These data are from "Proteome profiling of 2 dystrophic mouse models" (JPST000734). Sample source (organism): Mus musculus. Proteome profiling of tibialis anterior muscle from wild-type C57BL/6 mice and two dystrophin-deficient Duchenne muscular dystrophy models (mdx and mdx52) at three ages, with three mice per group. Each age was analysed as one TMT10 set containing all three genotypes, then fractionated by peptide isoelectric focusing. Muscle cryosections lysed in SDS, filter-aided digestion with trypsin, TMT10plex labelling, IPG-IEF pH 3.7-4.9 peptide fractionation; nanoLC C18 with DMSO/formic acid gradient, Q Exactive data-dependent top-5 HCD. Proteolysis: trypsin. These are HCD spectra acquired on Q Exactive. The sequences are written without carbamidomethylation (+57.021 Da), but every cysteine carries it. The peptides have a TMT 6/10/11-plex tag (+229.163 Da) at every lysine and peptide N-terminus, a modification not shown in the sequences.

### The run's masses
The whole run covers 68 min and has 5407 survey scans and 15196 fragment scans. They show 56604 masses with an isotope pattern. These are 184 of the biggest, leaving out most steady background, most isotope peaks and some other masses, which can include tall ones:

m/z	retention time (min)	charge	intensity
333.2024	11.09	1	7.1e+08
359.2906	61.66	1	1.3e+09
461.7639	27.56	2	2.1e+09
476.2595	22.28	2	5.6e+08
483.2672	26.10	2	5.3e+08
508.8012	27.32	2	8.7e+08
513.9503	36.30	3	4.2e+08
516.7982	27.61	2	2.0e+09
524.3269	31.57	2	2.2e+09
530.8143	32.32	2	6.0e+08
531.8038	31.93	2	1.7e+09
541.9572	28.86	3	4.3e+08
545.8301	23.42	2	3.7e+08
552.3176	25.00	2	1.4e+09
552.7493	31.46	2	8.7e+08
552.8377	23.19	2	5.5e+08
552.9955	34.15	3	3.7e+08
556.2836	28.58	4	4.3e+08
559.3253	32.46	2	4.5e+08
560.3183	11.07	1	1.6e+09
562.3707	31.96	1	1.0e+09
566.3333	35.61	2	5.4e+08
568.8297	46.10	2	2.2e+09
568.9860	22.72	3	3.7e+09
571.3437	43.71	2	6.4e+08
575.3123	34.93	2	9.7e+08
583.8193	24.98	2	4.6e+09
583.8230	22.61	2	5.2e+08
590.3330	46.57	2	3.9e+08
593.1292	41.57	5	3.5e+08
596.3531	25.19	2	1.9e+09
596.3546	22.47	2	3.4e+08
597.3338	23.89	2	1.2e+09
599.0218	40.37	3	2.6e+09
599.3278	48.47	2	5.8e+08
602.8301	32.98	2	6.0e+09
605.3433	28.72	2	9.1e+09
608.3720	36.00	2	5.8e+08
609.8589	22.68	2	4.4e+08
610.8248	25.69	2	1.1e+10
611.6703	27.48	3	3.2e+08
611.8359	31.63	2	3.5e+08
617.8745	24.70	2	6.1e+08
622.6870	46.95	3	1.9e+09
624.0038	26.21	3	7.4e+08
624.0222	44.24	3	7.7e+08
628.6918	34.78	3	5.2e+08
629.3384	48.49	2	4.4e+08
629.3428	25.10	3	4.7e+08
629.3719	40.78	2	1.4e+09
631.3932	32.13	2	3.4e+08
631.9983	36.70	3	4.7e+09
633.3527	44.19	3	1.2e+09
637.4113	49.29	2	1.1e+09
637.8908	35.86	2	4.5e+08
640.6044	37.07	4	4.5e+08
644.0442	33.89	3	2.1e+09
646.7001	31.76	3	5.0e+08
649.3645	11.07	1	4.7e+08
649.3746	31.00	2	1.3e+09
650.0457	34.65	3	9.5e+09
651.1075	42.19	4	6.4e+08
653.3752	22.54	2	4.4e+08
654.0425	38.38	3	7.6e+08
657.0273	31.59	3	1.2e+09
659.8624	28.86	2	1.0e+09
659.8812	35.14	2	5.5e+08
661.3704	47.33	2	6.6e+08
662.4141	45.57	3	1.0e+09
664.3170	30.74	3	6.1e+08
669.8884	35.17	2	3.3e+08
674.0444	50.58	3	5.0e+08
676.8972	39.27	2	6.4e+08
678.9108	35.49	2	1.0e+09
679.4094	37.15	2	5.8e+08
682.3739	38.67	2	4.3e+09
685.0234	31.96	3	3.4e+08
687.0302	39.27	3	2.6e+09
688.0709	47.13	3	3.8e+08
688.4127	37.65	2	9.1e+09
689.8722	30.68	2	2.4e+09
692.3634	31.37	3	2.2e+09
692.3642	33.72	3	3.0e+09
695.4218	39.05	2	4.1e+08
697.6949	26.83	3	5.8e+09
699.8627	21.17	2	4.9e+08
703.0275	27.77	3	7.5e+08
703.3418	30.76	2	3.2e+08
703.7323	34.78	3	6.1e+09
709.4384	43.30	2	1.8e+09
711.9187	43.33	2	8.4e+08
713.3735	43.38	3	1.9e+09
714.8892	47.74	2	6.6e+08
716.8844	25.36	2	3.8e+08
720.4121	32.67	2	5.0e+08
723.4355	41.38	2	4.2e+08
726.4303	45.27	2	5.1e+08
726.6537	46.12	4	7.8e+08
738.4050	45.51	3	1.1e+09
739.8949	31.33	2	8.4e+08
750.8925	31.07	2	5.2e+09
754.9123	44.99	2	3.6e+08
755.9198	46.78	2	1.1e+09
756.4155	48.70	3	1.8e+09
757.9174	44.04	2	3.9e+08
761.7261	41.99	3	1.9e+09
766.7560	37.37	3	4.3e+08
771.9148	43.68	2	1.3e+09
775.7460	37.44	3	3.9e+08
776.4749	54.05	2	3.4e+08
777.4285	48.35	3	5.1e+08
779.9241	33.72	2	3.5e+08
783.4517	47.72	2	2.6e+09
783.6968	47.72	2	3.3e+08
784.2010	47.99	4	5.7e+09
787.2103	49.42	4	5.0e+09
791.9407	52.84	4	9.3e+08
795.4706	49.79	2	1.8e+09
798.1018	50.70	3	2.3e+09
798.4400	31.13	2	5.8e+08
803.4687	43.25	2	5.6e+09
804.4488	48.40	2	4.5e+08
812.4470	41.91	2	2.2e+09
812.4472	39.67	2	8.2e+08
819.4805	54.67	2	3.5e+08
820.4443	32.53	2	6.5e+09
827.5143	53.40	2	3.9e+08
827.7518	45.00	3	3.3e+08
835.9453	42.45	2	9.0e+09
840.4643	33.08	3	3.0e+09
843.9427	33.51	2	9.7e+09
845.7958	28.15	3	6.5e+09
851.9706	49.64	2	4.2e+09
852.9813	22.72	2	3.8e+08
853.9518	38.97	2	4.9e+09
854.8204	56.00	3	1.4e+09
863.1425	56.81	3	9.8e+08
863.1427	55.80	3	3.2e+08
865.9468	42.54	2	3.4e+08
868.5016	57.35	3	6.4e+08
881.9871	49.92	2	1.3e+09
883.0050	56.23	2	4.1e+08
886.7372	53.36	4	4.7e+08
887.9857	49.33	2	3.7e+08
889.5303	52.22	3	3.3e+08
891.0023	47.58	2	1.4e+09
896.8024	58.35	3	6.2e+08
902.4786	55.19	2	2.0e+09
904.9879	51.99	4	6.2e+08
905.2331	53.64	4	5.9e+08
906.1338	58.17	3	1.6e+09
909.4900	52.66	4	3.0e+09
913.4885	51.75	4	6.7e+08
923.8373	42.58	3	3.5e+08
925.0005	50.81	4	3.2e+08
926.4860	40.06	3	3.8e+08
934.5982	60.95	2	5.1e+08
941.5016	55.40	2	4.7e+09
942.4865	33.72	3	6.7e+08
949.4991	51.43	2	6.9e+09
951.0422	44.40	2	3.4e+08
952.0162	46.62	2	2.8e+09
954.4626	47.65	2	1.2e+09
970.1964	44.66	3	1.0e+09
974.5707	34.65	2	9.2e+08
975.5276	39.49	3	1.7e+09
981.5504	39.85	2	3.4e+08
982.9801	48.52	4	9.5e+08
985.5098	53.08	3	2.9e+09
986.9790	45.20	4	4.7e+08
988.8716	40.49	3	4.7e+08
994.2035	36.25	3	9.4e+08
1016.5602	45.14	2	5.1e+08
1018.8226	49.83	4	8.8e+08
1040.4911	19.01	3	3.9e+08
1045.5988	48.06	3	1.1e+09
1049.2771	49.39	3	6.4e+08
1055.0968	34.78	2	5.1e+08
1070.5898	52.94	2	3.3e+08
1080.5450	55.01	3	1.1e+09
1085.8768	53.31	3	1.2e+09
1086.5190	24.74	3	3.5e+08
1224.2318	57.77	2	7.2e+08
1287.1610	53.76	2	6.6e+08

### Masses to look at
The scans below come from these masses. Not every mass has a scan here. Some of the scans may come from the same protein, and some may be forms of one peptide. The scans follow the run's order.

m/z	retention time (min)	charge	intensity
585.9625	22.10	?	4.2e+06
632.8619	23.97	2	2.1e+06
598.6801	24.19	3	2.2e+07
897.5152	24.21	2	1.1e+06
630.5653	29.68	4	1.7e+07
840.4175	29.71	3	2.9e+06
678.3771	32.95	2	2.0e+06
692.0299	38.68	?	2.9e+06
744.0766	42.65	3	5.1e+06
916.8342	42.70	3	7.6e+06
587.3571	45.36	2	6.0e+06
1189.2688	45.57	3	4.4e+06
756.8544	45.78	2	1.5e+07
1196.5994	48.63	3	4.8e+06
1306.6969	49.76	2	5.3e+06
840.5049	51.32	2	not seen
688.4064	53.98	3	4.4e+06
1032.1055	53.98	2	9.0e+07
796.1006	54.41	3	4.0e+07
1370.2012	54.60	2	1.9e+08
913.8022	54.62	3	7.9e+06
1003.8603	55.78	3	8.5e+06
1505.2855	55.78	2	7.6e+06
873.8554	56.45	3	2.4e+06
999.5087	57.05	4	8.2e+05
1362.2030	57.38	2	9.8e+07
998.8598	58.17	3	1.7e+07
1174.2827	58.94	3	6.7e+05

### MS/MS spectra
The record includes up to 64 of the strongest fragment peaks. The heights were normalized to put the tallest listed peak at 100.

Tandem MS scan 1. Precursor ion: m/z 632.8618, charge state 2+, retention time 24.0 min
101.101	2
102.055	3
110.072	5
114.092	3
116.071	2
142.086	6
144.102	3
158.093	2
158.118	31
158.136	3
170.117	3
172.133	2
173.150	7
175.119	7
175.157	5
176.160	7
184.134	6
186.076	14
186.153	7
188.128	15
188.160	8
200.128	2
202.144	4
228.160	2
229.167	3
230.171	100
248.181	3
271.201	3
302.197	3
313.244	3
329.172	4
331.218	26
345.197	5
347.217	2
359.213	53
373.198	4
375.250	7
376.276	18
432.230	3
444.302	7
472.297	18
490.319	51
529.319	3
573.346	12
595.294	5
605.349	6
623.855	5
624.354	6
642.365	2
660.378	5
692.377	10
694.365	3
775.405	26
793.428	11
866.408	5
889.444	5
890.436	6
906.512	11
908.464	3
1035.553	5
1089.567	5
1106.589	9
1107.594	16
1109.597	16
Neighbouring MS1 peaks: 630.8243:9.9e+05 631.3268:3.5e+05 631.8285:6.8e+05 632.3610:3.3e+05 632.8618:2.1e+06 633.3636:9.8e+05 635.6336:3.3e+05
Interpretation: ELTSDNK
Assignment confidence: 99%
Source protein: Titin (Ttn, A2ASS6)
Fragment annotation: 102.055 -> imm. E; 230.171 -> intact tag; 331.218 -> a1; 359.213 -> b1; 376.276 -> y1; 444.302 -> a2; 472.297 -> b2; 490.319 -> y2; 573.346 -> b3; 605.349 -> y3; 623.855 -> p-H2O^2; 624.354 -> p-NH3^2; 642.365 -> b4-H2O; 660.378 -> b4; 692.377 -> y4; 775.405 -> b5; 793.428 -> y5; 889.444 -> b6; 906.512 -> y6

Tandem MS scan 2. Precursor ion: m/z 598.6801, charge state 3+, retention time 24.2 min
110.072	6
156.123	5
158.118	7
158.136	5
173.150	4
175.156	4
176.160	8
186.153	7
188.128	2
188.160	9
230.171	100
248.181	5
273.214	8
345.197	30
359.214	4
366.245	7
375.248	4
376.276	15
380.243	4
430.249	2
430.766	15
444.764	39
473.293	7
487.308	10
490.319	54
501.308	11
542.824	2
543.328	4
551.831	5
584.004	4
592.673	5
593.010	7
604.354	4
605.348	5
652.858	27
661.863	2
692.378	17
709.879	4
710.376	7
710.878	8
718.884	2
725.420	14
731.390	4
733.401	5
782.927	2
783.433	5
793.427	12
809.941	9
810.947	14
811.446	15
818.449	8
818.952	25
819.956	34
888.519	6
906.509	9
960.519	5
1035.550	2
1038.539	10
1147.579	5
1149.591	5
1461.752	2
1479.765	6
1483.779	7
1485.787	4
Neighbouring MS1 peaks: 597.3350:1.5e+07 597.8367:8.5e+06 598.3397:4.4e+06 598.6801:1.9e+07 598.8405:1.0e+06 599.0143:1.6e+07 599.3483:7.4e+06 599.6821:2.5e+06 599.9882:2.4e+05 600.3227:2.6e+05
Against scan 1, the neutral mass is about 529.31 Da heavier. Shared peaks include that scan's y1, y2, y3, y4, y5 and y6. Moved by the same mass: that scan's b1 to 888.519 (b4 here).
Interpretation: DGKELTSDNK
Assignment confidence: 99%
Source protein: Titin (Ttn, A2ASS6)
Fragment annotation: 230.171 -> intact tag; 345.197 -> b1; 376.276 -> y1; 380.243 -> b3^2; 444.764 -> b4^2; 473.293 -> y2-NH3; 487.308 -> internal-KE; 490.319 -> y2; 501.308 -> b5^2; 542.824 -> b6-H2O^2; 551.831 -> b6^2; 592.673 -> p-H2O^3; 593.010 -> p-NH3^3; 605.348 -> y3; 652.858 -> b8^2; 692.378 -> y4; 709.879 -> b9^2; 710.376 -> b9^2 iso1; 710.878 -> b9^2 iso2; 725.420 -> y9^2; 793.427 -> y5; 888.519 -> b4; 906.509 -> y6; 1035.550 -> y7

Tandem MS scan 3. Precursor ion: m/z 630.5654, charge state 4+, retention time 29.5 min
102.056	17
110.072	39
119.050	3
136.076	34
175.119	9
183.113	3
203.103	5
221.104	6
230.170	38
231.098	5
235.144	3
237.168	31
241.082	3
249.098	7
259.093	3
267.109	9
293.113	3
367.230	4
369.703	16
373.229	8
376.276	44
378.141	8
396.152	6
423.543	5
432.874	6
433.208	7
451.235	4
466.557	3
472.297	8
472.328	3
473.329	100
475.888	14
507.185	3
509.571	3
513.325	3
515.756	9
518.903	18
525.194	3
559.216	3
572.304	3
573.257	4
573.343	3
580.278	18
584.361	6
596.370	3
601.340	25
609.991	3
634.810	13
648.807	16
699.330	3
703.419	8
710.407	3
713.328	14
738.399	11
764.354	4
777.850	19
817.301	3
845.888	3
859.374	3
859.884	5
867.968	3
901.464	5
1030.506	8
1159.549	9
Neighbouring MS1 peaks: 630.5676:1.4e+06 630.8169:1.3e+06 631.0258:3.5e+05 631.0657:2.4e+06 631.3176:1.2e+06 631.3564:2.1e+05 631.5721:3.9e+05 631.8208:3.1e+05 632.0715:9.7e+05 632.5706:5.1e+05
Interpretation: E(me)VEHYEEHEEYVTEPK
Assignment confidence: 90%
Source protein: Titin (Ttn, A2ASS6)
Fragment annotation: 102.056 -> imm. E; 110.072 -> imm. H; 136.076 -> imm. Y; 203.103 -> internal-TE-CO; 230.170 -> intact tag; 231.098 -> internal-TE; 237.168 -> y2^2; 241.082 -> internal-EE-H2O; 249.098 -> internal-EH-H2O; 259.093 -> internal-EE; 267.109 -> internal-EH; 293.113 -> internal-YE; 369.703 -> b4^2; 373.229 -> b1; 376.276 -> y1; 378.141 -> internal-EEH-H2O; 396.152 -> internal-EEH; 432.874 -> b8^3; 433.208 -> b8^3 iso1; 451.235 -> b5^2; 472.297 -> b2; 473.329 -> y2; 475.888 -> b9^3; 515.756 -> b6^2; 518.903 -> b10^3; 525.194 -> internal-EEHE; 559.216 -> internal-EHYE; 573.257 -> b11^3; 573.343 -> a3; 580.278 -> b7^2; 584.361 -> y3-H2O; 601.340 -> b3; 648.807 -> b8^2; 703.419 -> y4; 710.407 -> a4; 713.328 -> b9^2; 738.399 -> b4; 777.850 -> b10^2; 859.374 -> b11^2; 901.464 -> b5; 1030.506 -> b6; 1159.549 -> b7

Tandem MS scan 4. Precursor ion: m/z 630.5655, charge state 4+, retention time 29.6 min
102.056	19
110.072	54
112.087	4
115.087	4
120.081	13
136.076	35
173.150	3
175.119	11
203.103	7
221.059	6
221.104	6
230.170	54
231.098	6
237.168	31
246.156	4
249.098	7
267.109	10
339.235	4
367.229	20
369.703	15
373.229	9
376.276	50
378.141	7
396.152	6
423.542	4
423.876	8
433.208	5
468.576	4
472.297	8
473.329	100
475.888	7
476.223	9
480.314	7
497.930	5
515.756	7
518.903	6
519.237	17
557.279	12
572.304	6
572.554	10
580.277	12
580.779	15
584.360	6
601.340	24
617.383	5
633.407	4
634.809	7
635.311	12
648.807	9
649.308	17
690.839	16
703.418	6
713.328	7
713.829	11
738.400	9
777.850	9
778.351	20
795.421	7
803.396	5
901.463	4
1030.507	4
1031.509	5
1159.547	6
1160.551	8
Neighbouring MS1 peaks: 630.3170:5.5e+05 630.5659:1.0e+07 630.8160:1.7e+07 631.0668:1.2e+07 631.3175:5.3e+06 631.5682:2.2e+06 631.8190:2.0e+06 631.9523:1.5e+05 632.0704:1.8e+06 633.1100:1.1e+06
The same precursor as scan 3 and at about the same time. Recurring here: scan 3's b9^2, b9^3, b10^2, b10^3, y1, y2, y2^2 and y4.
Interpretation: E(me)VEHYEEHEEYVTEPK
Assignment confidence: 90%
Source protein: Titin (Ttn, A2ASS6)
Fragment annotation: 102.056 -> imm. E; 110.072 -> imm. H; 136.076 -> imm. Y; 203.103 -> internal-TE-CO; 230.170 -> intact tag; 231.098 -> internal-TE; 237.168 -> y2^2; 249.098 -> internal-EH-H2O; 267.109 -> internal-EH; 369.703 -> b4^2; 373.229 -> b1; 376.276 -> y1; 378.141 -> internal-EEH-H2O; 396.152 -> internal-EEH; 472.297 -> b2; 473.329 -> y2; 475.888 -> b9^3; 476.223 -> b9^3 iso1; 515.756 -> b6^2; 518.903 -> b10^3; 580.277 -> b7^2; 580.779 -> b7^2 iso1; 584.360 -> y3-H2O; 601.340 -> b3; 648.807 -> b8^2; 703.418 -> y4; 713.328 -> b9^2; 713.829 -> b9^2 iso1; 738.400 -> b4; 777.850 -> b10^2; 901.463 -> b5; 1030.507 -> b6; 1159.547 -> b7; 1160.551 -> b7 iso1

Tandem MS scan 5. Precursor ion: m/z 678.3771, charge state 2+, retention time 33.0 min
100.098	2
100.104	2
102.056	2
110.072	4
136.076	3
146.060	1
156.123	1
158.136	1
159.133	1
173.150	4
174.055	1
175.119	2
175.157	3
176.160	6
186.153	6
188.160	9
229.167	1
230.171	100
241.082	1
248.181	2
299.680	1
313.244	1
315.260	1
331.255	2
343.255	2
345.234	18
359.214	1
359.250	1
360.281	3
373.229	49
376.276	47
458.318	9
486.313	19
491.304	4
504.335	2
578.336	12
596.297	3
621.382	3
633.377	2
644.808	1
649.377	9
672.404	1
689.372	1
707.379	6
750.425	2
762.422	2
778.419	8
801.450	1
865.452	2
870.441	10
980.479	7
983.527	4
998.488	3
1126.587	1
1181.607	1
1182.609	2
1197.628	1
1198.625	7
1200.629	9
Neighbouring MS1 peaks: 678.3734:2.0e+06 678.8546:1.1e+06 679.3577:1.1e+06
Interpretation: E(me)IYESDK
Assignment confidence: 90%
Source protein: Titin (Ttn, A2ASS6)
Fragment annotation: 102.056 -> imm. E; 136.076 -> imm. Y; 230.171 -> intact tag; 345.234 -> a1; 359.250 -> y1-NH3; 373.229 -> b1; 376.276 -> y1; 458.318 -> a2; 486.313 -> b2; 491.304 -> y2; 578.336 -> y3; 621.382 -> a3; 649.377 -> b3; 689.372 -> y4-H2O; 707.379 -> y4; 750.425 -> a4; 778.419 -> b4; 865.452 -> b5; 870.441 -> y5; 980.479 -> b6; 983.527 -> y6

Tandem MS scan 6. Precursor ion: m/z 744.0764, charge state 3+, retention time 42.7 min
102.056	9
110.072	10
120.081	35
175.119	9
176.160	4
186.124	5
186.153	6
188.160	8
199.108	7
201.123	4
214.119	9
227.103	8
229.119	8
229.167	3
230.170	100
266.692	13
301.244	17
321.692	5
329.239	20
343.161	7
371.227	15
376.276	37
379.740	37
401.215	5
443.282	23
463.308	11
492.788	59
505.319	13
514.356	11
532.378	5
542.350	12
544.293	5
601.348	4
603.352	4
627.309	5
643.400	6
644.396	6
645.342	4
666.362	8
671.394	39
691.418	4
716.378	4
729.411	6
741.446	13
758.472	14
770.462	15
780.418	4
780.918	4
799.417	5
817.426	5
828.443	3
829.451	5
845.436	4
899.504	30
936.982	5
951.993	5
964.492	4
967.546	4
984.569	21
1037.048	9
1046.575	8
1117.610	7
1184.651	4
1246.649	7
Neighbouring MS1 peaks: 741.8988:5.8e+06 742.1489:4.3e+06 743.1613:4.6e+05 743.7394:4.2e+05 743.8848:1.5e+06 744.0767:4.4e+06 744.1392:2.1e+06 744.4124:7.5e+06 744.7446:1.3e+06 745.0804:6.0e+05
Interpretation: VNVEVEFAEPEPERK
Assignment confidence: 99%
Source protein: Titin (Ttn, A2ASS6)
Fragment annotation: 102.056 -> imm. E; 120.081 -> imm. F; 186.124 -> internal-NV-CO; 199.108 -> internal-EP-CO; 201.123 -> internal-VE-CO; 214.119 -> internal-NV; 227.103 -> internal-EP; 229.119 -> internal-VE; 230.170 -> intact tag; 266.692 -> y2^2; 301.244 -> a1; 329.239 -> b1; 343.161 -> internal-NVE; 371.227 -> y4-NH3^2; 376.276 -> y1; 379.740 -> y4^2; 443.282 -> b2; 492.788 -> y6^2; 514.356 -> a3; 532.378 -> y2; 542.350 -> b3; 643.400 -> a4; 644.396 -> y3-NH3; 666.362 -> y9^2; 671.394 -> b4; 741.446 -> y4-NH3; 758.472 -> y4; 770.462 -> b5; 780.418 -> y11^2; 780.918 -> y11^2 iso1; 899.504 -> b6; 967.546 -> y6-NH3; 984.569 -> y6; 1046.575 -> b7; 1117.610 -> b8; 1184.651 -> y8; 1246.649 -> b9

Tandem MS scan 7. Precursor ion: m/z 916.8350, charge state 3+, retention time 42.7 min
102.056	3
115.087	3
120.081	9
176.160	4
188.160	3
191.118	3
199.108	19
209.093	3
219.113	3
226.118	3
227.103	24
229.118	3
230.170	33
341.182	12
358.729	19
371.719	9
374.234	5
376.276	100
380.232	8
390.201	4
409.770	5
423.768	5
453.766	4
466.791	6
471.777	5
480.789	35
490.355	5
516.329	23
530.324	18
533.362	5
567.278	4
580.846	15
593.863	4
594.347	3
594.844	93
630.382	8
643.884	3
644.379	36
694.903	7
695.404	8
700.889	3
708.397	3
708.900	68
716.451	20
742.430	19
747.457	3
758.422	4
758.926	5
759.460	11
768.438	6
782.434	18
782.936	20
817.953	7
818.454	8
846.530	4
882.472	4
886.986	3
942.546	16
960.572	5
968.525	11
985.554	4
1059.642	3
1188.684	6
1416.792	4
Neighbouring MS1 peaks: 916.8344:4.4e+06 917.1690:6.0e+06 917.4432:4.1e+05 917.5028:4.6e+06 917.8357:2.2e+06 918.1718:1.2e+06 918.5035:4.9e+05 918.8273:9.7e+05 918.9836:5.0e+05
Interpretation: CKVNVEVEFAEPEPER(cit)K
Assignment confidence: 90%
Source protein: Titin (Ttn, A2ASS6)
Fragment annotation: 102.056 -> imm. E; 120.081 -> imm. F; 191.118 -> internal-FA-CO; 199.108 -> internal-EP-CO; 209.093 -> internal-EP-H2O; 219.113 -> internal-FA; 227.103 -> internal-EP; 229.118 -> internal-VE; 230.170 -> intact tag; 371.719 -> y4-NH3^2; 374.234 -> b2^2; 376.276 -> y1; 380.232 -> y4^2; 390.201 -> b1; 423.768 -> b3^2; 480.789 -> b4^2; 530.324 -> b5^2; 533.362 -> y2; 594.844 -> b6^2; 644.379 -> b7^2; 708.900 -> b8^2; 742.430 -> y4-NH3; 747.457 -> b2; 759.460 -> y4; 782.434 -> b9^2; 782.936 -> b9^2 iso1; 817.953 -> b10^2; 818.454 -> b10^2 iso1; 846.530 -> b3; 882.472 -> b11^2; 960.572 -> b4; 968.525 -> y6-NH3; 985.554 -> y6; 1059.642 -> b5; 1188.684 -> b6; 1416.792 -> b8

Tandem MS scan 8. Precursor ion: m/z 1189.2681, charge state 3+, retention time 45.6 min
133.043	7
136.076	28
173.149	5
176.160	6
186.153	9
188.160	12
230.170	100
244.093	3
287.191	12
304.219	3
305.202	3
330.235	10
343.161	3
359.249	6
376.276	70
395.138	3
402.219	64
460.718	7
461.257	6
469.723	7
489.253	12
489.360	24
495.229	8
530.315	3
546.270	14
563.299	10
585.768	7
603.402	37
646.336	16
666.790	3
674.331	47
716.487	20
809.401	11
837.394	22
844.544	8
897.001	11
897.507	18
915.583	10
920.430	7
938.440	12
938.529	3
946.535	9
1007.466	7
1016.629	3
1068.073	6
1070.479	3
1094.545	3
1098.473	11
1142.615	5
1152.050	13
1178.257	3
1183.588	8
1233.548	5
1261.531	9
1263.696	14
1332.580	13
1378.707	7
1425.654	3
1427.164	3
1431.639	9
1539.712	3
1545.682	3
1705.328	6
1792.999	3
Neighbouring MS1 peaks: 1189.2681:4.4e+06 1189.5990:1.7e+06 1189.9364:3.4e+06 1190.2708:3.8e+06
Interpretation: GDSGQYTCYAVNEVGKDSCTAQLNIK
Assignment confidence: 99%
Source protein: Titin (Ttn, A2ASS6)
Fragment annotation: 133.043 -> imm. C(cam); 136.076 -> imm. Y; 230.170 -> intact tag; 244.093 -> internal-NE; 287.191 -> b1; 343.161 -> internal-VNE; 359.249 -> y1-NH3; 376.276 -> y1; 395.138 -> internal-CYA; 402.219 -> b2; 461.257 -> a3; 489.253 -> b3; 489.360 -> y2; 530.315 -> internal-GKD; 546.270 -> b4; 603.402 -> y3; 646.336 -> a5; 674.331 -> b5; 716.487 -> y4; 809.401 -> a6; 837.394 -> b6; 844.544 -> y5; 897.001 -> y12^2; 897.507 -> y12^2 iso1; 915.583 -> y6; 920.430 -> b7-H2O; 938.440 -> b7; 946.535 -> y13^2; 1016.629 -> y7; 1068.073 -> y15^2; 1070.479 -> a8; 1094.545 -> b16^2; 1098.473 -> b8; 1152.050 -> b17^2; 1183.588 -> p-NH3^3; 1233.548 -> a9; 1261.531 -> b9; 1263.696 -> y9; 1332.580 -> b10; 1378.707 -> y10; 1425.654 -> b22^2; 1431.639 -> b11; 1545.682 -> b12; 1792.999 -> y12

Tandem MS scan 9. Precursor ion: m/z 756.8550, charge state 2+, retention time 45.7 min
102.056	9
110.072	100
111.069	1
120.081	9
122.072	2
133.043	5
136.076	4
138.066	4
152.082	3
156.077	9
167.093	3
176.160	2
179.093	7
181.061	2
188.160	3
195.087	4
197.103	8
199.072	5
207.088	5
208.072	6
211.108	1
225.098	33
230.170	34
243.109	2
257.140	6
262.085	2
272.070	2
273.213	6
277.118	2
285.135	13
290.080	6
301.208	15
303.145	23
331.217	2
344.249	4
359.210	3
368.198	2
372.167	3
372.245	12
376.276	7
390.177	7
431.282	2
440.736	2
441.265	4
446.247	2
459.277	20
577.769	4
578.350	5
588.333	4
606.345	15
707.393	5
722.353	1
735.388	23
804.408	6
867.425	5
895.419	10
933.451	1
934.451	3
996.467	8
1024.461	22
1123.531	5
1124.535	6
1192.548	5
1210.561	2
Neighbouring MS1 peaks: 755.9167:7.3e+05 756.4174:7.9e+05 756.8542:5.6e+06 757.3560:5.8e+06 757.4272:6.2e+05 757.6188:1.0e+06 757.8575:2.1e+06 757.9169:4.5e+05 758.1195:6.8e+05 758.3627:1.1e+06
Interpretation: AASFECEVSHF
Assignment confidence: 99%
Source protein: Titin (Ttn, A2ASS6)
Fragment annotation: 102.056 -> imm. E; 110.072 -> imm. H; 120.081 -> imm. F; 133.043 -> imm. C(cam); 197.103 -> internal-SH-CO; 207.088 -> internal-SH-H2O; 225.098 -> internal-SH; 230.170 -> intact tag; 262.085 -> internal-EC-CO; 272.070 -> internal-EC-H2O; 273.213 -> a1; 277.118 -> internal-FE; 285.135 -> y2-H2O; 290.080 -> internal-EC; 301.208 -> b1; 303.145 -> y2; 344.249 -> a2; 372.167 -> y3-H2O; 372.245 -> b2; 390.177 -> y3; 431.282 -> a3; 441.265 -> b3-H2O; 459.277 -> b3; 578.350 -> a4; 588.333 -> b4-H2O; 606.345 -> b4; 707.393 -> a5; 735.388 -> b5; 867.425 -> a6; 895.419 -> b6; 996.467 -> a7; 1024.461 -> b7; 1123.531 -> b8; 1124.535 -> b8 iso1; 1192.548 -> b9-H2O; 1210.561 -> b9

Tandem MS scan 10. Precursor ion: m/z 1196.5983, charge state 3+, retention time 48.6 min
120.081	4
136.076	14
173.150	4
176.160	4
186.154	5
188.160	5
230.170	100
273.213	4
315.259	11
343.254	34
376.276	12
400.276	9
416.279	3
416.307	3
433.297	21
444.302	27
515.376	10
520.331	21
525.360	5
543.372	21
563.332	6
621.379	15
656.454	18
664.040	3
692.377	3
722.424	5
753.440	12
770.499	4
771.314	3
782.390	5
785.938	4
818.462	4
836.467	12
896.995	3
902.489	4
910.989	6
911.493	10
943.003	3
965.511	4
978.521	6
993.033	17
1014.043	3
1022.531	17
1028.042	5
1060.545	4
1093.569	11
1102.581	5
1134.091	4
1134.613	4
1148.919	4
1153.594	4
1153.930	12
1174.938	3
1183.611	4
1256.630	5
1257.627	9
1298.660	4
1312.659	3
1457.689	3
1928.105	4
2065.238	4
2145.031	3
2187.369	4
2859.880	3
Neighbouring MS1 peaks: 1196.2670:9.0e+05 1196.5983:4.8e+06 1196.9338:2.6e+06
Interpretation: LTVLNM(ox)MKDDEGEYAFYAGENTTSGK
Assignment confidence: 50%
Alternative assignments: LTVLNMM(ox)KDDEGEYAFYAGENTTSGK (50%)
Localization is not certain.
Source protein: Titin (Ttn, A2ASS6)
Fragment annotation under the best match: 120.081 -> imm. F; 136.076 -> imm. Y; 230.170 -> intact tag; 315.259 -> a1; 343.254 -> b1; 376.276 -> y1; 416.307 -> a2; 433.297 -> y2; 444.302 -> b2; 515.376 -> a3; 520.331 -> y3; 525.360 -> b3-H2O; 543.372 -> b3; 621.379 -> y4; 656.454 -> b4; 722.424 -> y5; 770.499 -> b5; 836.467 -> y6; 965.511 -> y7; 1022.531 -> y8; 1093.569 -> y9; 1256.630 -> y10

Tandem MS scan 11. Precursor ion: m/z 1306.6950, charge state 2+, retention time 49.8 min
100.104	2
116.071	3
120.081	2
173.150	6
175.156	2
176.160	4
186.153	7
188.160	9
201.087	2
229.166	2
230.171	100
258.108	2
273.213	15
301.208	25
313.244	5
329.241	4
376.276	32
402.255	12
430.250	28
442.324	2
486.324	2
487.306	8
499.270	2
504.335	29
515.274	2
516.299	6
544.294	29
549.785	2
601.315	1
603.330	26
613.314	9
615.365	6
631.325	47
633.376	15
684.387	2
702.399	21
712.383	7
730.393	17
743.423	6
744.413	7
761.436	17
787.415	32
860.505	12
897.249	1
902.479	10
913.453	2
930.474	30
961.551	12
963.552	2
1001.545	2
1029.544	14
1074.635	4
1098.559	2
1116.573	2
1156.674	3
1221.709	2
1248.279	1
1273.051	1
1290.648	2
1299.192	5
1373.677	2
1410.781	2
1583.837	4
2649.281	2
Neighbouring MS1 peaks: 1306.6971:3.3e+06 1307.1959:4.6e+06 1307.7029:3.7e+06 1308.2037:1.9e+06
Interpretation: AENSVGE(me)VSSSTFLTVQEQK
Assignment confidence: 90%
Source protein: Titin (Ttn, A2ASS6)
Fragment annotation: 120.081 -> imm. F; 201.087 -> internal-GE(me); 230.171 -> intact tag; 258.108 -> internal-QE; 273.213 -> a1; 301.208 -> b1; 376.276 -> y1; 402.255 -> a2; 430.250 -> b2; 486.324 -> y2-H2O; 487.306 -> y2-NH3; 504.335 -> y2; 516.299 -> a3; 544.294 -> b3; 603.330 -> a4; 613.314 -> b4-H2O; 615.365 -> y3-H2O; 631.325 -> b4; 633.376 -> y3; 702.399 -> a5; 712.383 -> b5-H2O; 730.393 -> b5; 743.423 -> y4-H2O; 744.413 -> y4-NH3; 761.436 -> y4; 787.415 -> b6; 860.505 -> y5; 902.479 -> a7; 913.453 -> b7-NH3; 930.474 -> b7; 961.551 -> y6; 1001.545 -> a8; 1029.544 -> b8; 1074.635 -> y7; 1098.559 -> b9-H2O; 1116.573 -> b9; 1221.709 -> y8; 1290.648 -> b11; 1373.677 -> b12-H2O; 1583.837 -> y12

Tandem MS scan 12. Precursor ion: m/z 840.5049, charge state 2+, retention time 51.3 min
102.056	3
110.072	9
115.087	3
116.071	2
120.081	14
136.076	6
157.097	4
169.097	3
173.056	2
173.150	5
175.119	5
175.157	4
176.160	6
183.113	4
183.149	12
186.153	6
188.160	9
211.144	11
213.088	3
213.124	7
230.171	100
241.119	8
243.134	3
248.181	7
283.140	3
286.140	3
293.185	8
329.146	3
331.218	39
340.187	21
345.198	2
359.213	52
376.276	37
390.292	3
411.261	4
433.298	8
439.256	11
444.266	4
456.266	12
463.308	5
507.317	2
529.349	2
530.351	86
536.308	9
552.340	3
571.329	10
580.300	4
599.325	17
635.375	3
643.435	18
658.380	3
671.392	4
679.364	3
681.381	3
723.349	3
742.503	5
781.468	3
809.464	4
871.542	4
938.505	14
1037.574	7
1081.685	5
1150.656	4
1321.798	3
Interpretation: EPE(me)PLEVLPGK
Assignment confidence: 90%
Source protein: Titin (Ttn, A2ASS6)
Fragment annotation: 102.056 -> imm. E; 183.149 -> internal-PL-CO; 211.144 -> internal-PL; 213.124 -> internal-PE(me)-CO; 230.171 -> intact tag; 241.119 -> internal-PE(me); 243.134 -> internal-LE; 331.218 -> a1; 340.187 -> internal-PLE; 359.213 -> b1; 376.276 -> y1; 433.298 -> y2; 439.256 -> internal-PLEV; 456.266 -> b2; 530.351 -> y3; 552.340 -> internal-PLEVL; 571.329 -> a3; 580.300 -> internal-PE(me)PLE; 599.325 -> b3; 643.435 -> y4; 679.364 -> internal-PE(me)PLEV; 742.503 -> y5; 781.468 -> a5; 809.464 -> b5; 871.542 -> y6; 938.505 -> b6; 1037.574 -> b7; 1081.685 -> y8; 1150.656 -> b8; 1321.798 -> y10

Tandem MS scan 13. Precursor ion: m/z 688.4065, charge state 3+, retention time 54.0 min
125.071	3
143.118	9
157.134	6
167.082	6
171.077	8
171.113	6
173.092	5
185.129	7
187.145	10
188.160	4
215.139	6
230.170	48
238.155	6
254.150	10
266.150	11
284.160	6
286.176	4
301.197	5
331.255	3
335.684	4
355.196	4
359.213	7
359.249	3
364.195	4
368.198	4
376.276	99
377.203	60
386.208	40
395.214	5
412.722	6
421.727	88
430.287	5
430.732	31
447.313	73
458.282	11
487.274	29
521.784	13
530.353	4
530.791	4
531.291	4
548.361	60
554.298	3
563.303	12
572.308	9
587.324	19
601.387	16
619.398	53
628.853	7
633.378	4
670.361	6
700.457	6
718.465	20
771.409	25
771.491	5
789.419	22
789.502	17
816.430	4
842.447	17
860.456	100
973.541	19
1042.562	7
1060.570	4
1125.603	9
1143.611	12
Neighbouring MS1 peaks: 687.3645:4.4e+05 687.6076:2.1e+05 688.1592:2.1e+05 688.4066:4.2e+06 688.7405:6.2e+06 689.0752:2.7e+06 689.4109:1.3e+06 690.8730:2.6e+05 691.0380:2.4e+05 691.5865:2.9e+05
Interpretation: EVETTALSTIAVATAK
Assignment confidence: 99%
Source protein: Titin (Ttn, A2ASS6)
Fragment annotation: 143.118 -> internal-AV-CO; 157.134 -> internal-AL-CO; 171.113 -> internal-AV; 173.092 -> internal-TA; 185.129 -> internal-AL; 187.145 -> internal-TI-CO; 215.139 -> internal-TI; 230.170 -> intact tag; 286.176 -> internal-TAL; 301.197 -> y4-H2O^2; 359.213 -> b1; 359.249 -> y1-NH3; 376.276 -> y1; 430.287 -> a2; 447.313 -> y2; 458.282 -> b2; 530.353 -> y3-H2O; 548.361 -> y3; 587.324 -> b3; 601.387 -> y4-H2O; 619.398 -> y4; 670.361 -> b4-H2O; 700.457 -> y5-H2O; 718.465 -> y5; 771.409 -> b5-H2O; 771.491 -> y6-H2O; 789.419 -> b5; 789.502 -> y6; 842.447 -> b6-H2O; 860.456 -> b6; 973.541 -> b7; 1042.562 -> b8-H2O; 1060.570 -> b8; 1143.611 -> b9-H2O

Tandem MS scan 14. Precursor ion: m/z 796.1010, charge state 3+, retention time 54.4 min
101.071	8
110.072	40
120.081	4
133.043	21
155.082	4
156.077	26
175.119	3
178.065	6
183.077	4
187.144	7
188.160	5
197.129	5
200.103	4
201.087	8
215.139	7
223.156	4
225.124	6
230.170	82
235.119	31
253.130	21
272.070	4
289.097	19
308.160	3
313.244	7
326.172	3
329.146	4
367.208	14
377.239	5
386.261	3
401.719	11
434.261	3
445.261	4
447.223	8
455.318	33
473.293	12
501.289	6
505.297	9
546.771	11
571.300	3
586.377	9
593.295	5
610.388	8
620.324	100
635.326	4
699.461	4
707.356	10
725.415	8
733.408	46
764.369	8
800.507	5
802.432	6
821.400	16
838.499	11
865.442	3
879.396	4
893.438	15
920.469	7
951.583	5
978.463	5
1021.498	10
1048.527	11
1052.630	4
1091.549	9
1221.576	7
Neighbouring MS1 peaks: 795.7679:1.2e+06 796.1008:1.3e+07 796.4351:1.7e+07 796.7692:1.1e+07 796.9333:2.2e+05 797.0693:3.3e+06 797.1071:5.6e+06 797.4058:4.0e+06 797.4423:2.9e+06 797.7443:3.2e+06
Interpretation: FGADICQAELTIIDKPH
Assignment confidence: 99%
Source protein: Titin (Ttn, A2ASS6)
Fragment annotation: 101.071 -> imm. Q; 110.072 -> imm. H; 120.081 -> imm. F; 133.043 -> imm. C(cam); 156.077 -> y1; 183.077 -> internal-AE-H2O; 187.144 -> internal-LT-CO; 197.129 -> internal-LT-H2O; 200.103 -> internal-QA; 201.087 -> internal-AE; 215.139 -> internal-LT; 230.170 -> intact tag; 235.119 -> y2-H2O; 253.130 -> y2; 289.097 -> internal-CQ; 329.146 -> internal-QAE; 377.239 -> b1; 434.261 -> b2; 455.318 -> internal-KP; 473.293 -> internal-DK; 505.297 -> b3; 586.377 -> internal-IDK; 610.388 -> y3; 620.324 -> b4; 699.461 -> internal-IIDK; 725.415 -> y4; 733.408 -> b5; 838.499 -> y5; 865.442 -> a6; 893.438 -> b6; 951.583 -> y6; 1021.498 -> b7; 1052.630 -> y7; 1221.576 -> b9

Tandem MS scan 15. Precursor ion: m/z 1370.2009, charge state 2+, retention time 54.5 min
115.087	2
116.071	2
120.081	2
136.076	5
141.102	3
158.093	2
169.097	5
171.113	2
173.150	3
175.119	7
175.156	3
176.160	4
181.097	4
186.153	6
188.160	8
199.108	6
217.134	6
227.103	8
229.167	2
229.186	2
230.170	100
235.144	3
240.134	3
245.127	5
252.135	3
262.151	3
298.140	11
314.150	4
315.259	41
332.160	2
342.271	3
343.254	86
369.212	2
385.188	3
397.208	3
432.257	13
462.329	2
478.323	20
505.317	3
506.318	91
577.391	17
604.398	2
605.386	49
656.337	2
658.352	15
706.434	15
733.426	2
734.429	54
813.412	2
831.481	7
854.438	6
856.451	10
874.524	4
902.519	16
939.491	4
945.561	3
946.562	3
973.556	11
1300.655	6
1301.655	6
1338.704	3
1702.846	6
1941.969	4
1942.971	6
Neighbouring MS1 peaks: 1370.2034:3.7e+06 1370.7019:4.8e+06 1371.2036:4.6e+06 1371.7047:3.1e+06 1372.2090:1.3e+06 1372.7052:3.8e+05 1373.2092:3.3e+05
Interpretation: LYVEPAAPFSAPTYM(ox)PTPEAVSR
Assignment confidence: 99%
Source protein: Titin (Ttn, A2ASS6)
Fragment annotation: 120.081 -> imm. F; 136.076 -> imm. Y; 141.102 -> internal-PA-CO; 158.093 -> y1-NH3; 169.097 -> internal-PA; 171.113 -> internal-AV; 175.119 -> y1; 181.097 -> internal-PT-H2O; 199.108 -> internal-PT; 227.103 -> internal-EP; 230.170 -> intact tag; 240.134 -> internal-PAA; 245.127 -> y2-NH3; 262.151 -> y2; 298.140 -> internal-EPA; 314.150 -> internal-PFS-H2O; 315.259 -> a1; 332.160 -> internal-PFS; 343.254 -> b1; 397.208 -> internal-VEPA; 432.257 -> y4; 478.323 -> a2; 506.318 -> b2; 577.391 -> a3; 605.386 -> b3; 658.352 -> y6; 706.434 -> a4; 734.429 -> b4; 831.481 -> b5; 856.451 -> y8; 874.524 -> a6; 902.519 -> b6; 939.491 -> y9-CH4SO; 945.561 -> a7; 946.562 -> a7 iso1; 973.556 -> b7; 1300.655 -> y12-CH4SO; 1301.655 -> y12-CH4SO iso1; 1702.846 -> y16-CH4SO; 1941.969 -> y19-CH4SO; 1942.971 -> y19-CH4SO iso1

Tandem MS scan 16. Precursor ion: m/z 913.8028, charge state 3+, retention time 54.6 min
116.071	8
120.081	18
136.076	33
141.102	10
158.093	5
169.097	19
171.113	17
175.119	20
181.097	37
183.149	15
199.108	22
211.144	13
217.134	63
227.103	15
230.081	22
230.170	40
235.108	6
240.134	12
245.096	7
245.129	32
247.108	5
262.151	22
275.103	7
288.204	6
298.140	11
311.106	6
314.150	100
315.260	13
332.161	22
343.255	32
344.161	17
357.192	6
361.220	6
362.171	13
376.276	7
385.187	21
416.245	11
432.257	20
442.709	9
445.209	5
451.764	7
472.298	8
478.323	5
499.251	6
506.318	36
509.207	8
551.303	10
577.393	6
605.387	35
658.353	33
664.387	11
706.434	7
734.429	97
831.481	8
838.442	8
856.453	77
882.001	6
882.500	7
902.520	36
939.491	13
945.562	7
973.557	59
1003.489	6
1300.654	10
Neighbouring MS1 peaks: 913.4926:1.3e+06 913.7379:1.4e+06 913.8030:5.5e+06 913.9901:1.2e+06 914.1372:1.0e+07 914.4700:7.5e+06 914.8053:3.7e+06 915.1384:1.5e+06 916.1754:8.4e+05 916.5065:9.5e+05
The same neutral mass as scan 15, at another charge and at about the same time. The peaks in common include that scan's b5, b6, b7, y1, y2, y4, y6 and y8.
Interpretation: LYVEPAAPFSAPTYM(ox)PTPEAVSR
Assignment confidence: 99%
Source protein: Titin (Ttn, A2ASS6)
Fragment annotation: 120.081 -> imm. F; 136.076 -> imm. Y; 141.102 -> internal-PA-CO; 158.093 -> y1-NH3; 169.097 -> internal-PA; 171.113 -> internal-AV; 175.119 -> y1; 181.097 -> internal-PT-H2O; 199.108 -> internal-PT; 217.134 -> internal-PF-CO; 227.103 -> internal-EP; 230.170 -> intact tag; 235.108 -> internal-FS; 240.134 -> internal-PAA; 245.096 -> internal-M(ox)P; 245.129 -> internal-PF; 262.151 -> y2; 298.140 -> internal-EPA; 311.106 -> internal-YM(ox); 314.150 -> internal-PFS-H2O; 315.260 -> a1; 332.161 -> internal-PFS; 343.255 -> b1; 344.161 -> internal-PTY-H2O; 361.220 -> y3; 362.171 -> internal-PTY; 432.257 -> y4; 478.323 -> a2; 506.318 -> b2; 509.207 -> internal-PTYM(ox); 577.393 -> a3; 605.387 -> b3; 658.353 -> y6; 706.434 -> a4; 734.429 -> b4; 831.481 -> b5; 838.442 -> y8-H2O; 856.453 -> y8; 902.520 -> b6; 939.491 -> y9-CH4SO; 945.562 -> a7; 973.557 -> b7; 1003.489 -> y9; 1300.654 -> y12-CH4SO

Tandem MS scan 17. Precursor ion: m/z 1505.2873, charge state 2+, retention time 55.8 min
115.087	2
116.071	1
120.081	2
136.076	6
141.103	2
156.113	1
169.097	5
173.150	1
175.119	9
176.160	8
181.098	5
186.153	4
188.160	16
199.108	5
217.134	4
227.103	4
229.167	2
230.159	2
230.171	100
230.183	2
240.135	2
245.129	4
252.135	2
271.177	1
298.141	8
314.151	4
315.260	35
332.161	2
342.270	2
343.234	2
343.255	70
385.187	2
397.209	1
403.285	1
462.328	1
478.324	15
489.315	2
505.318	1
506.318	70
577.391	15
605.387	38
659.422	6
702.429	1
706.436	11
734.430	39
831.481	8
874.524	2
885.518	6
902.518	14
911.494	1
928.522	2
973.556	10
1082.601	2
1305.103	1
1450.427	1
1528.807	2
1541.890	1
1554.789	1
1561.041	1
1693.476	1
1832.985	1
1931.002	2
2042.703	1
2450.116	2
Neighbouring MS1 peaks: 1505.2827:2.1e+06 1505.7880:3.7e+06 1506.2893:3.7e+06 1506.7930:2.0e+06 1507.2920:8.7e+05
Interpretation: LYVEPAAPFSAPTYM(ox)PTPEAVSRIR selected as M+1
Assignment confidence: 65%
Source protein: Titin (Ttn, A2ASS6), if the peptide is right
Fragment annotation: 120.081 -> imm. F; 136.076 -> imm. Y; 141.103 -> internal-PA-CO; 169.097 -> internal-PA; 175.119 -> y1; 181.098 -> internal-PT-H2O; 199.108 -> internal-PT; 217.134 -> internal-PF-CO; 227.103 -> internal-EP; 230.171 -> intact tag; 240.135 -> internal-PAA; 245.129 -> internal-PF; 271.177 -> y2-NH3; 298.141 -> internal-EPA; 314.151 -> internal-PFS-H2O; 315.260 -> a1; 332.161 -> internal-PFS; 343.255 -> b1; 397.209 -> internal-VEPA; 478.324 -> a2; 506.318 -> b2; 577.391 -> a3; 605.387 -> b3; 706.436 -> a4; 734.430 -> b4; 831.481 -> b5; 874.524 -> a6; 902.518 -> b6; 973.556 -> b7

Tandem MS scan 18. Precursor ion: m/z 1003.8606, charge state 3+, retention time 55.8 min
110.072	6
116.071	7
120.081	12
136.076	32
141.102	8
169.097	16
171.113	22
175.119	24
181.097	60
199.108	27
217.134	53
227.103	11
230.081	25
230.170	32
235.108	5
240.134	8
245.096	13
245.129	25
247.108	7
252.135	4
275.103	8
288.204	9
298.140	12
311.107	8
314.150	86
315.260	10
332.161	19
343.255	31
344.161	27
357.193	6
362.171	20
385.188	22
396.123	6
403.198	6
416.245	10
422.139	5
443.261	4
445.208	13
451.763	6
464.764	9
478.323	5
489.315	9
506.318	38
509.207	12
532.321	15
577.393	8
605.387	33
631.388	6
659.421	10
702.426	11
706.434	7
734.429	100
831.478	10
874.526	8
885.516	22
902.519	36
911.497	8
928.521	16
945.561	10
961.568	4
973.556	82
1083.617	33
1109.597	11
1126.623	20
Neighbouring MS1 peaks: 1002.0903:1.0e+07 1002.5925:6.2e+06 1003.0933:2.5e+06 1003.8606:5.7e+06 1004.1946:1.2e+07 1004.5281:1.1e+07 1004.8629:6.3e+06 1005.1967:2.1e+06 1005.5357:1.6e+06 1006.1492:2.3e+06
Against scan 15, the neutral mass is about 270.17 Da heavier. Shared peaks include that scan's b1, b2, b3, b4, b5, b6, b7 and y1. Moved by the same mass: scan 15's y2 to 532.321 (y4 here), y4 to 702.426 (y6 here), y6 to 928.521 (y8 here), y8 to 1126.623 (y10 here).
Interpretation: LYVEPAAPFSAPTYM(ox)PTPEAVSR(cit)IR
Assignment confidence: 80%
Alternative assignments: LYVEPAAP(ox)FSAPTYMPTPEAVSR(cit)IR (5%); LYVEPAAPFSAP(ox)TYMPTPEAVSR(cit)IR (5%)
Localization is not certain.
Source protein: Titin (Ttn, A2ASS6)
Fragment annotation under the best match: 120.081 -> imm. F; 136.076 -> imm. Y; 141.102 -> internal-PA-CO; 169.097 -> internal-PA; 171.113 -> internal-AV; 175.119 -> y1; 181.097 -> internal-PT-H2O; 199.108 -> internal-PT; 217.134 -> internal-PF-CO; 227.103 -> internal-EP; 230.170 -> intact tag; 235.108 -> internal-FS; 240.134 -> internal-PAA; 245.096 -> internal-M(ox)P; 245.129 -> internal-PF; 288.204 -> y2; 298.140 -> internal-EPA; 311.107 -> internal-YM(ox); 314.150 -> internal-PFS-H2O; 315.260 -> a1; 332.161 -> internal-PFS; 343.255 -> b1; 344.161 -> internal-PTY-H2O; 362.171 -> internal-PTY; 403.198 -> internal-APFS; 464.764 -> y8^2; 478.323 -> a2; 506.318 -> b2; 509.207 -> internal-PTYM(ox); 532.321 -> y4; 577.393 -> a3; 605.387 -> b3; 631.388 -> y5; 702.426 -> y6; 706.434 -> a4; 734.429 -> b4; 831.478 -> b5; 874.526 -> a6; 902.519 -> b6; 911.497 -> y8-NH3; 928.521 -> y8; 945.561 -> a7; 973.556 -> b7; 1109.597 -> y10-NH3; 1126.623 -> y10

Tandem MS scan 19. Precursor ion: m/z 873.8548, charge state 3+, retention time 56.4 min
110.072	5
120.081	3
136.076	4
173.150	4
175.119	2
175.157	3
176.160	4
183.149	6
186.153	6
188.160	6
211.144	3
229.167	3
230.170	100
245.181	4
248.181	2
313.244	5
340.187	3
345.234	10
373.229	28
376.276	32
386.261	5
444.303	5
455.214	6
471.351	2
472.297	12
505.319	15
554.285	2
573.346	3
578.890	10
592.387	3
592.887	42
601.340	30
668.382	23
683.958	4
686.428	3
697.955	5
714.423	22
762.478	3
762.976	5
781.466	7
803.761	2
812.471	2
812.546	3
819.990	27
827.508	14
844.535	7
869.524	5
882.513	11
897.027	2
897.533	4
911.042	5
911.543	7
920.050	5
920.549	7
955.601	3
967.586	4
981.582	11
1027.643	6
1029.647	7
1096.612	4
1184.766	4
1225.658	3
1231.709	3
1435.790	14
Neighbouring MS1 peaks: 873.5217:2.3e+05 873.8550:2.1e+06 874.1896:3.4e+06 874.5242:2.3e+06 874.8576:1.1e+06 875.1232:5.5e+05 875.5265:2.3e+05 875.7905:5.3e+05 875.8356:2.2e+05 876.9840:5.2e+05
Interpretation: E(me)VELLKPIEDVTIYEK
Assignment confidence: 90%
Source protein: Titin (Ttn, A2ASS6)
Fragment annotation: 136.076 -> imm. Y; 183.149 -> internal-PI-CO; 211.144 -> internal-PI; 230.170 -> intact tag; 340.187 -> internal-PIE; 345.234 -> a1; 373.229 -> b1; 376.276 -> y1; 444.303 -> a2; 455.214 -> internal-PIED; 471.351 -> internal-LK; 472.297 -> b2; 505.319 -> y2; 554.285 -> internal-PIEDV; 573.346 -> a3; 592.887 -> b6^2; 601.340 -> b3; 668.382 -> y3; 686.428 -> a4; 697.955 -> b8^2; 714.423 -> b4; 762.478 -> b9^2; 762.976 -> b9^2 iso1; 781.466 -> y4; 819.990 -> b10^2; 827.508 -> b5; 869.524 -> b11^2; 882.513 -> y5; 897.027 -> y11^2; 897.533 -> y11^2 iso1; 911.042 -> b12-H2O^2; 911.543 -> b12-NH3^2; 920.050 -> b12^2; 920.549 -> b12^2 iso1; 967.586 -> b13-H2O^2; 981.582 -> y6; 1096.612 -> y7; 1184.766 -> b6; 1225.658 -> y8; 1435.790 -> y10

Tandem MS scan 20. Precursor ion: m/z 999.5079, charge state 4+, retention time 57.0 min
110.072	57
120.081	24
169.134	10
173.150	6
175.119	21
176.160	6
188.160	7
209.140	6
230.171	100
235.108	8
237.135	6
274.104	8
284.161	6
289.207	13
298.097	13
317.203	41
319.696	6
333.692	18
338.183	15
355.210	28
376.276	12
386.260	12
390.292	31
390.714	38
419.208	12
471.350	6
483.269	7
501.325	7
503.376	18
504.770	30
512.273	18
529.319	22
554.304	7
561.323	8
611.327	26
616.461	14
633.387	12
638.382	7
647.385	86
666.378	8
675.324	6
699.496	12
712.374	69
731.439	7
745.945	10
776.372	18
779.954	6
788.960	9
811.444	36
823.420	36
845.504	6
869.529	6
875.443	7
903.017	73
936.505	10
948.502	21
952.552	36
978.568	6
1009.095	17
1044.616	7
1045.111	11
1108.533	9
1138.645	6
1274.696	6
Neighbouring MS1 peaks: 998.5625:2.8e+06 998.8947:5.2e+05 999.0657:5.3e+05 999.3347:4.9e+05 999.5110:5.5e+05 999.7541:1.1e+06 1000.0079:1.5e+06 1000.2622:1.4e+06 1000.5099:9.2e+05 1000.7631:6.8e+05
Interpretation: SPFFDIKPVSIDVIAGESADFECHVTGAQPM(ox)R
Assignment confidence: 99%
Source protein: Titin (Ttn, A2ASS6)
Fragment annotation: 110.072 -> imm. H; 120.081 -> imm. F; 175.119 -> y1; 209.140 -> internal-HV-CO; 230.171 -> intact tag; 237.135 -> internal-HV; 274.104 -> internal-GES; 284.161 -> internal-PVS; 289.207 -> a1; 298.097 -> internal-CH; 317.203 -> b1; 338.183 -> internal-HVT; 355.210 -> y3-CH4SO; 386.260 -> a2; 419.208 -> y3; 471.350 -> internal-IK; 483.269 -> y4-CH4SO; 512.273 -> internal-PVSID; 554.304 -> y5-CH4SO; 561.323 -> b3; 611.327 -> y6-CH4SO; 638.382 -> b7-H2O^2; 647.385 -> b7^2; 675.324 -> y6; 712.374 -> y7-CH4SO; 776.372 -> y7; 779.954 -> b10-H2O^2; 788.960 -> b10^2; 811.444 -> y8-CH4SO; 823.420 -> b5; 845.504 -> b11^2; 875.443 -> y8; 903.017 -> b12^2; 936.505 -> b6; 948.502 -> y9-CH4SO; 952.552 -> b13^2; 1009.095 -> b14^2; 1044.616 -> b15^2; 1045.111 -> b15^2 iso1; 1108.533 -> y10-CH4SO

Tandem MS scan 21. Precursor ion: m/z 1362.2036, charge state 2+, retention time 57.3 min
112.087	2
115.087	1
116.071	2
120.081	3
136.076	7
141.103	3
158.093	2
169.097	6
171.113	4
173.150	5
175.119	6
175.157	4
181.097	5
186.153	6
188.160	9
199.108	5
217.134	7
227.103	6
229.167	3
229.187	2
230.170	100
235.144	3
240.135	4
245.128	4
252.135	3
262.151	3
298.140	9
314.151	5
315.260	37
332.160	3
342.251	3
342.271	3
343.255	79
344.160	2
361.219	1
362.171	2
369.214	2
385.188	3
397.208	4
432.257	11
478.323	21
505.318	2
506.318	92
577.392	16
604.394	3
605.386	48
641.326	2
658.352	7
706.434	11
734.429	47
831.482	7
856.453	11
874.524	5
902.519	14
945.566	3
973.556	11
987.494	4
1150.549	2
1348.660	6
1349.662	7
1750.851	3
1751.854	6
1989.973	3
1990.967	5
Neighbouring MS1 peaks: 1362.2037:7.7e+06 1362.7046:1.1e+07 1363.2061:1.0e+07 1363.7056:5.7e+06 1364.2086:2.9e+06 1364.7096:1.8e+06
Against scan 16, this peptide measures about 15.99 Da lighter. Shared peaks include scan 16's b6, b7, y1, y2, y3, y4, y6 and y8. Shifted by that mass: that scan's y9 to 987.494.
Interpretation: LYVEPAAPFSAPTYMPTPEAVSR
Assignment confidence: 99%
Source protein: Titin (Ttn, A2ASS6)
Fragment annotation: 112.087 -> imm. R-NH3; 120.081 -> imm. F; 136.076 -> imm. Y; 141.103 -> internal-PA-CO; 158.093 -> y1-NH3; 169.097 -> internal-PA; 171.113 -> internal-AV; 175.119 -> y1; 181.097 -> internal-PT-H2O; 199.108 -> internal-PT; 227.103 -> internal-EP; 230.170 -> intact tag; 240.135 -> internal-PAA; 245.128 -> y2-NH3; 262.151 -> y2; 298.140 -> internal-EPA; 314.151 -> internal-PFS-H2O; 315.260 -> a1; 332.160 -> internal-PFS; 343.255 -> b1; 344.160 -> internal-PTY-H2O; 361.219 -> y3; 362.171 -> internal-PTY; 397.208 -> internal-VEPA; 432.257 -> y4; 478.323 -> a2; 506.318 -> b2; 577.392 -> a3; 605.386 -> b3; 641.326 -> y6-NH3; 658.352 -> y6; 706.434 -> a4; 734.429 -> b4; 831.482 -> b5; 856.453 -> y8; 874.524 -> a6; 902.519 -> b6; 945.566 -> a7; 973.556 -> b7; 987.494 -> y9; 1150.549 -> y10; 1348.660 -> y12; 1349.662 -> y12 iso1; 1750.851 -> y16; 1751.854 -> y16 iso1; 1989.973 -> y19; 1990.967 -> y19 iso1

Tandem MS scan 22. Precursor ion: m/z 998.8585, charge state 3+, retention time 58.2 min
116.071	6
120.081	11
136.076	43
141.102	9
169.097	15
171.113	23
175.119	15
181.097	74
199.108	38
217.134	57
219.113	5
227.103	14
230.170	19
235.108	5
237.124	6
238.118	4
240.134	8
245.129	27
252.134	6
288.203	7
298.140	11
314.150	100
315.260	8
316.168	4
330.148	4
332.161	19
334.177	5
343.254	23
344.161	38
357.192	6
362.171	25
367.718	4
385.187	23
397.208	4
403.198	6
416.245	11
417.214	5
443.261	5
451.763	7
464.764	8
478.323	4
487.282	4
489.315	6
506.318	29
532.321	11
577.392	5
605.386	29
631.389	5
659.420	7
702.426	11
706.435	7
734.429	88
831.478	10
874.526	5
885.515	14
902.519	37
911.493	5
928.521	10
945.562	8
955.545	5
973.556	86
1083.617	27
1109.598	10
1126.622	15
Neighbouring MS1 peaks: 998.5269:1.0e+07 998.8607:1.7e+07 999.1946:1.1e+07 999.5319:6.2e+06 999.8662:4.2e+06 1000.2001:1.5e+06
Interpretation: LYVEPAAPFSAPTYMPTPEAVSRIR selected as M+2
Assignment confidence: 90%
Source protein: Titin (Ttn, A2ASS6)
Fragment annotation: 120.081 -> imm. F; 136.076 -> imm. Y; 175.119 -> y1; 230.170 -> intact tag; 240.134 -> internal-PAA; 288.203 -> y2; 298.140 -> internal-EPA; 314.150 -> internal-PFS-H2O; 315.260 -> a1; 316.168 -> internal-APF; 330.148 -> internal-MPT; 332.161 -> internal-PFS; 343.254 -> b1; 344.161 -> internal-PTY-H2O; 362.171 -> internal-PTY; 397.208 -> internal-VEPA; 403.198 -> internal-APFS; 478.323 -> a2; 506.318 -> b2; 577.392 -> a3; 605.386 -> b3; 706.435 -> a4; 734.429 -> b4; 831.478 -> b5; 874.526 -> a6; 902.519 -> b6; 945.562 -> a7; 955.545 -> b7-H2O; 973.556 -> b7

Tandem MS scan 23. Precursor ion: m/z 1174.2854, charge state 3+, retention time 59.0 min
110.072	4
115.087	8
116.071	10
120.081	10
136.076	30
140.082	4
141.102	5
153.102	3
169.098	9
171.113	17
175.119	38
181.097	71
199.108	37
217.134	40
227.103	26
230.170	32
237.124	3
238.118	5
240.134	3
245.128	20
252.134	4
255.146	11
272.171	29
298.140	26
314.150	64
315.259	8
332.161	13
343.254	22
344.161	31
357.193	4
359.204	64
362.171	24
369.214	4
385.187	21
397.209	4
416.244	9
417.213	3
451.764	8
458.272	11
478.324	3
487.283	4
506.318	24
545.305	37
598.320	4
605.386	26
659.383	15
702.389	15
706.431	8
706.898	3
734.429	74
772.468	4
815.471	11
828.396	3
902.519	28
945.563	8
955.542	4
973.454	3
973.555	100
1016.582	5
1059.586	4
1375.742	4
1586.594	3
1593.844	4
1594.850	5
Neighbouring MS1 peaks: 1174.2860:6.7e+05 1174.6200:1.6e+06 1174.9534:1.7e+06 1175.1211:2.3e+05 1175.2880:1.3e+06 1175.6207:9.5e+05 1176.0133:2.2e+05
Interpretation: LYVEPAAPFSAPTYMPTPEAVSRIRSVSPR selected as M+2
Assignment confidence: 90%
Source protein: Titin (Ttn, A2ASS6)
Fragment annotation: 120.081 -> imm. F; 136.076 -> imm. Y; 141.102 -> internal-PA-CO; 169.098 -> internal-PA; 171.113 -> internal-AV; 175.119 -> y1; 181.097 -> internal-PT-H2O; 199.108 -> internal-PT; 217.134 -> internal-PF-CO; 227.103 -> internal-EP; 230.170 -> intact tag; 240.134 -> internal-PAA; 245.128 -> internal-PF; 255.146 -> y2-NH3; 272.171 -> y2; 298.140 -> internal-EPA; 314.150 -> internal-PFS-H2O; 315.259 -> a1; 332.161 -> internal-PFS; 343.254 -> b1; 344.161 -> internal-PTY-H2O; 359.204 -> y3; 362.171 -> internal-PTY; 397.209 -> internal-VEPA; 458.272 -> y4; 478.324 -> a2; 506.318 -> b2; 545.305 -> y5; 605.386 -> b3; 706.431 -> a4; 734.429 -> b4; 902.519 -> b6; 945.563 -> a7; 955.542 -> b7-H2O; 973.555 -> b7; 1375.742 -> b11

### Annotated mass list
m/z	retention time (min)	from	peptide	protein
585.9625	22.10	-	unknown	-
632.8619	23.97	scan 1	ELTSDNK	Ttn
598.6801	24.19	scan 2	DGKELTSDNK	Ttn
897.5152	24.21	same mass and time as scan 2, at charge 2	DGKELTSDNK	Ttn
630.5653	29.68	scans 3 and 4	E(me)VEHYEEHEEYVTEPK	Ttn
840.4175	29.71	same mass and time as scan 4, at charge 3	E(me)VEHYEEHEEYVTEPK	Ttn
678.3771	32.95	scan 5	E(me)IYESDK	Ttn
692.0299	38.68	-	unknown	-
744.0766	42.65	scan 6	VNVEVEFAEPEPERK	Ttn
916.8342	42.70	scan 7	CKVNVEVEFAEPEPER(cit)K	Ttn
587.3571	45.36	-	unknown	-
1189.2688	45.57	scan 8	GDSGQYTCYAVNEVGKDSCTAQLNIK	Ttn
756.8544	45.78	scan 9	AASFECEVSHF	Ttn
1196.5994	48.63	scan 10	LTVLNM(ox)MKDDEGEYAFYAGENTTSGK (site uncertain)	Ttn
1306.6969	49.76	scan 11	AENSVGE(me)VSSSTFLTVQEQK	Ttn
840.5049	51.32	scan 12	EPE(me)PLEVLPGK	Ttn
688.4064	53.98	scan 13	EVETTALSTIAVATAK	Ttn
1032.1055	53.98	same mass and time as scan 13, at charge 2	EVETTALSTIAVATAK	Ttn
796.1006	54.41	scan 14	FGADICQAELTIIDKPH	Ttn
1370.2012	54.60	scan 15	LYVEPAAPFSAPTYM(ox)PTPEAVSR	Ttn
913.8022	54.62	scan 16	LYVEPAAPFSAPTYM(ox)PTPEAVSR	Ttn
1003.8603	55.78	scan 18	LYVEPAAPFSAPTYM(ox)PTPEAVSR(cit)IR (site uncertain)	Ttn
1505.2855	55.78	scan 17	LYVEPAAPFSAPTYM(ox)PTPEAVSRIR selected as M+1 (uncertain)	Ttn, if the peptide is right
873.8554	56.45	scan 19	E(me)VELLKPIEDVTIYEK	Ttn
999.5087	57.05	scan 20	SPFFDIKPVSIDVIAGESADFECHVTGAQPM(ox)R	Ttn
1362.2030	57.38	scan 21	LYVEPAAPFSAPTYMPTPEAVSR	Ttn
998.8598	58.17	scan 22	LYVEPAAPFSAPTYMPTPEAVSRIR selected as M+2	Ttn
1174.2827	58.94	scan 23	LYVEPAAPFSAPTYMPTPEAVSRIRSVSPR selected as M+2	Ttn

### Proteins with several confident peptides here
- Scans 1, 2, 3, 4, 5, 6, 7, 8, 9, 10, 11, 12, 13, 14, 15, 16, 18, 19, 20, 21, 22 and 23: 18 peptides of Titin (Ttn, A2ASS6). These scans cover residues 651-666, 1381-1410, 1649-1665, 2595-2620, 2904-2914, 4383-4389, 4517-4533, 6786-6796, 7158-7189, 8510-8519, 8923-8942, 9106-9131, 10649-10664 and 13185-13200 of its 35213 residues. Scan 17 may belong here too.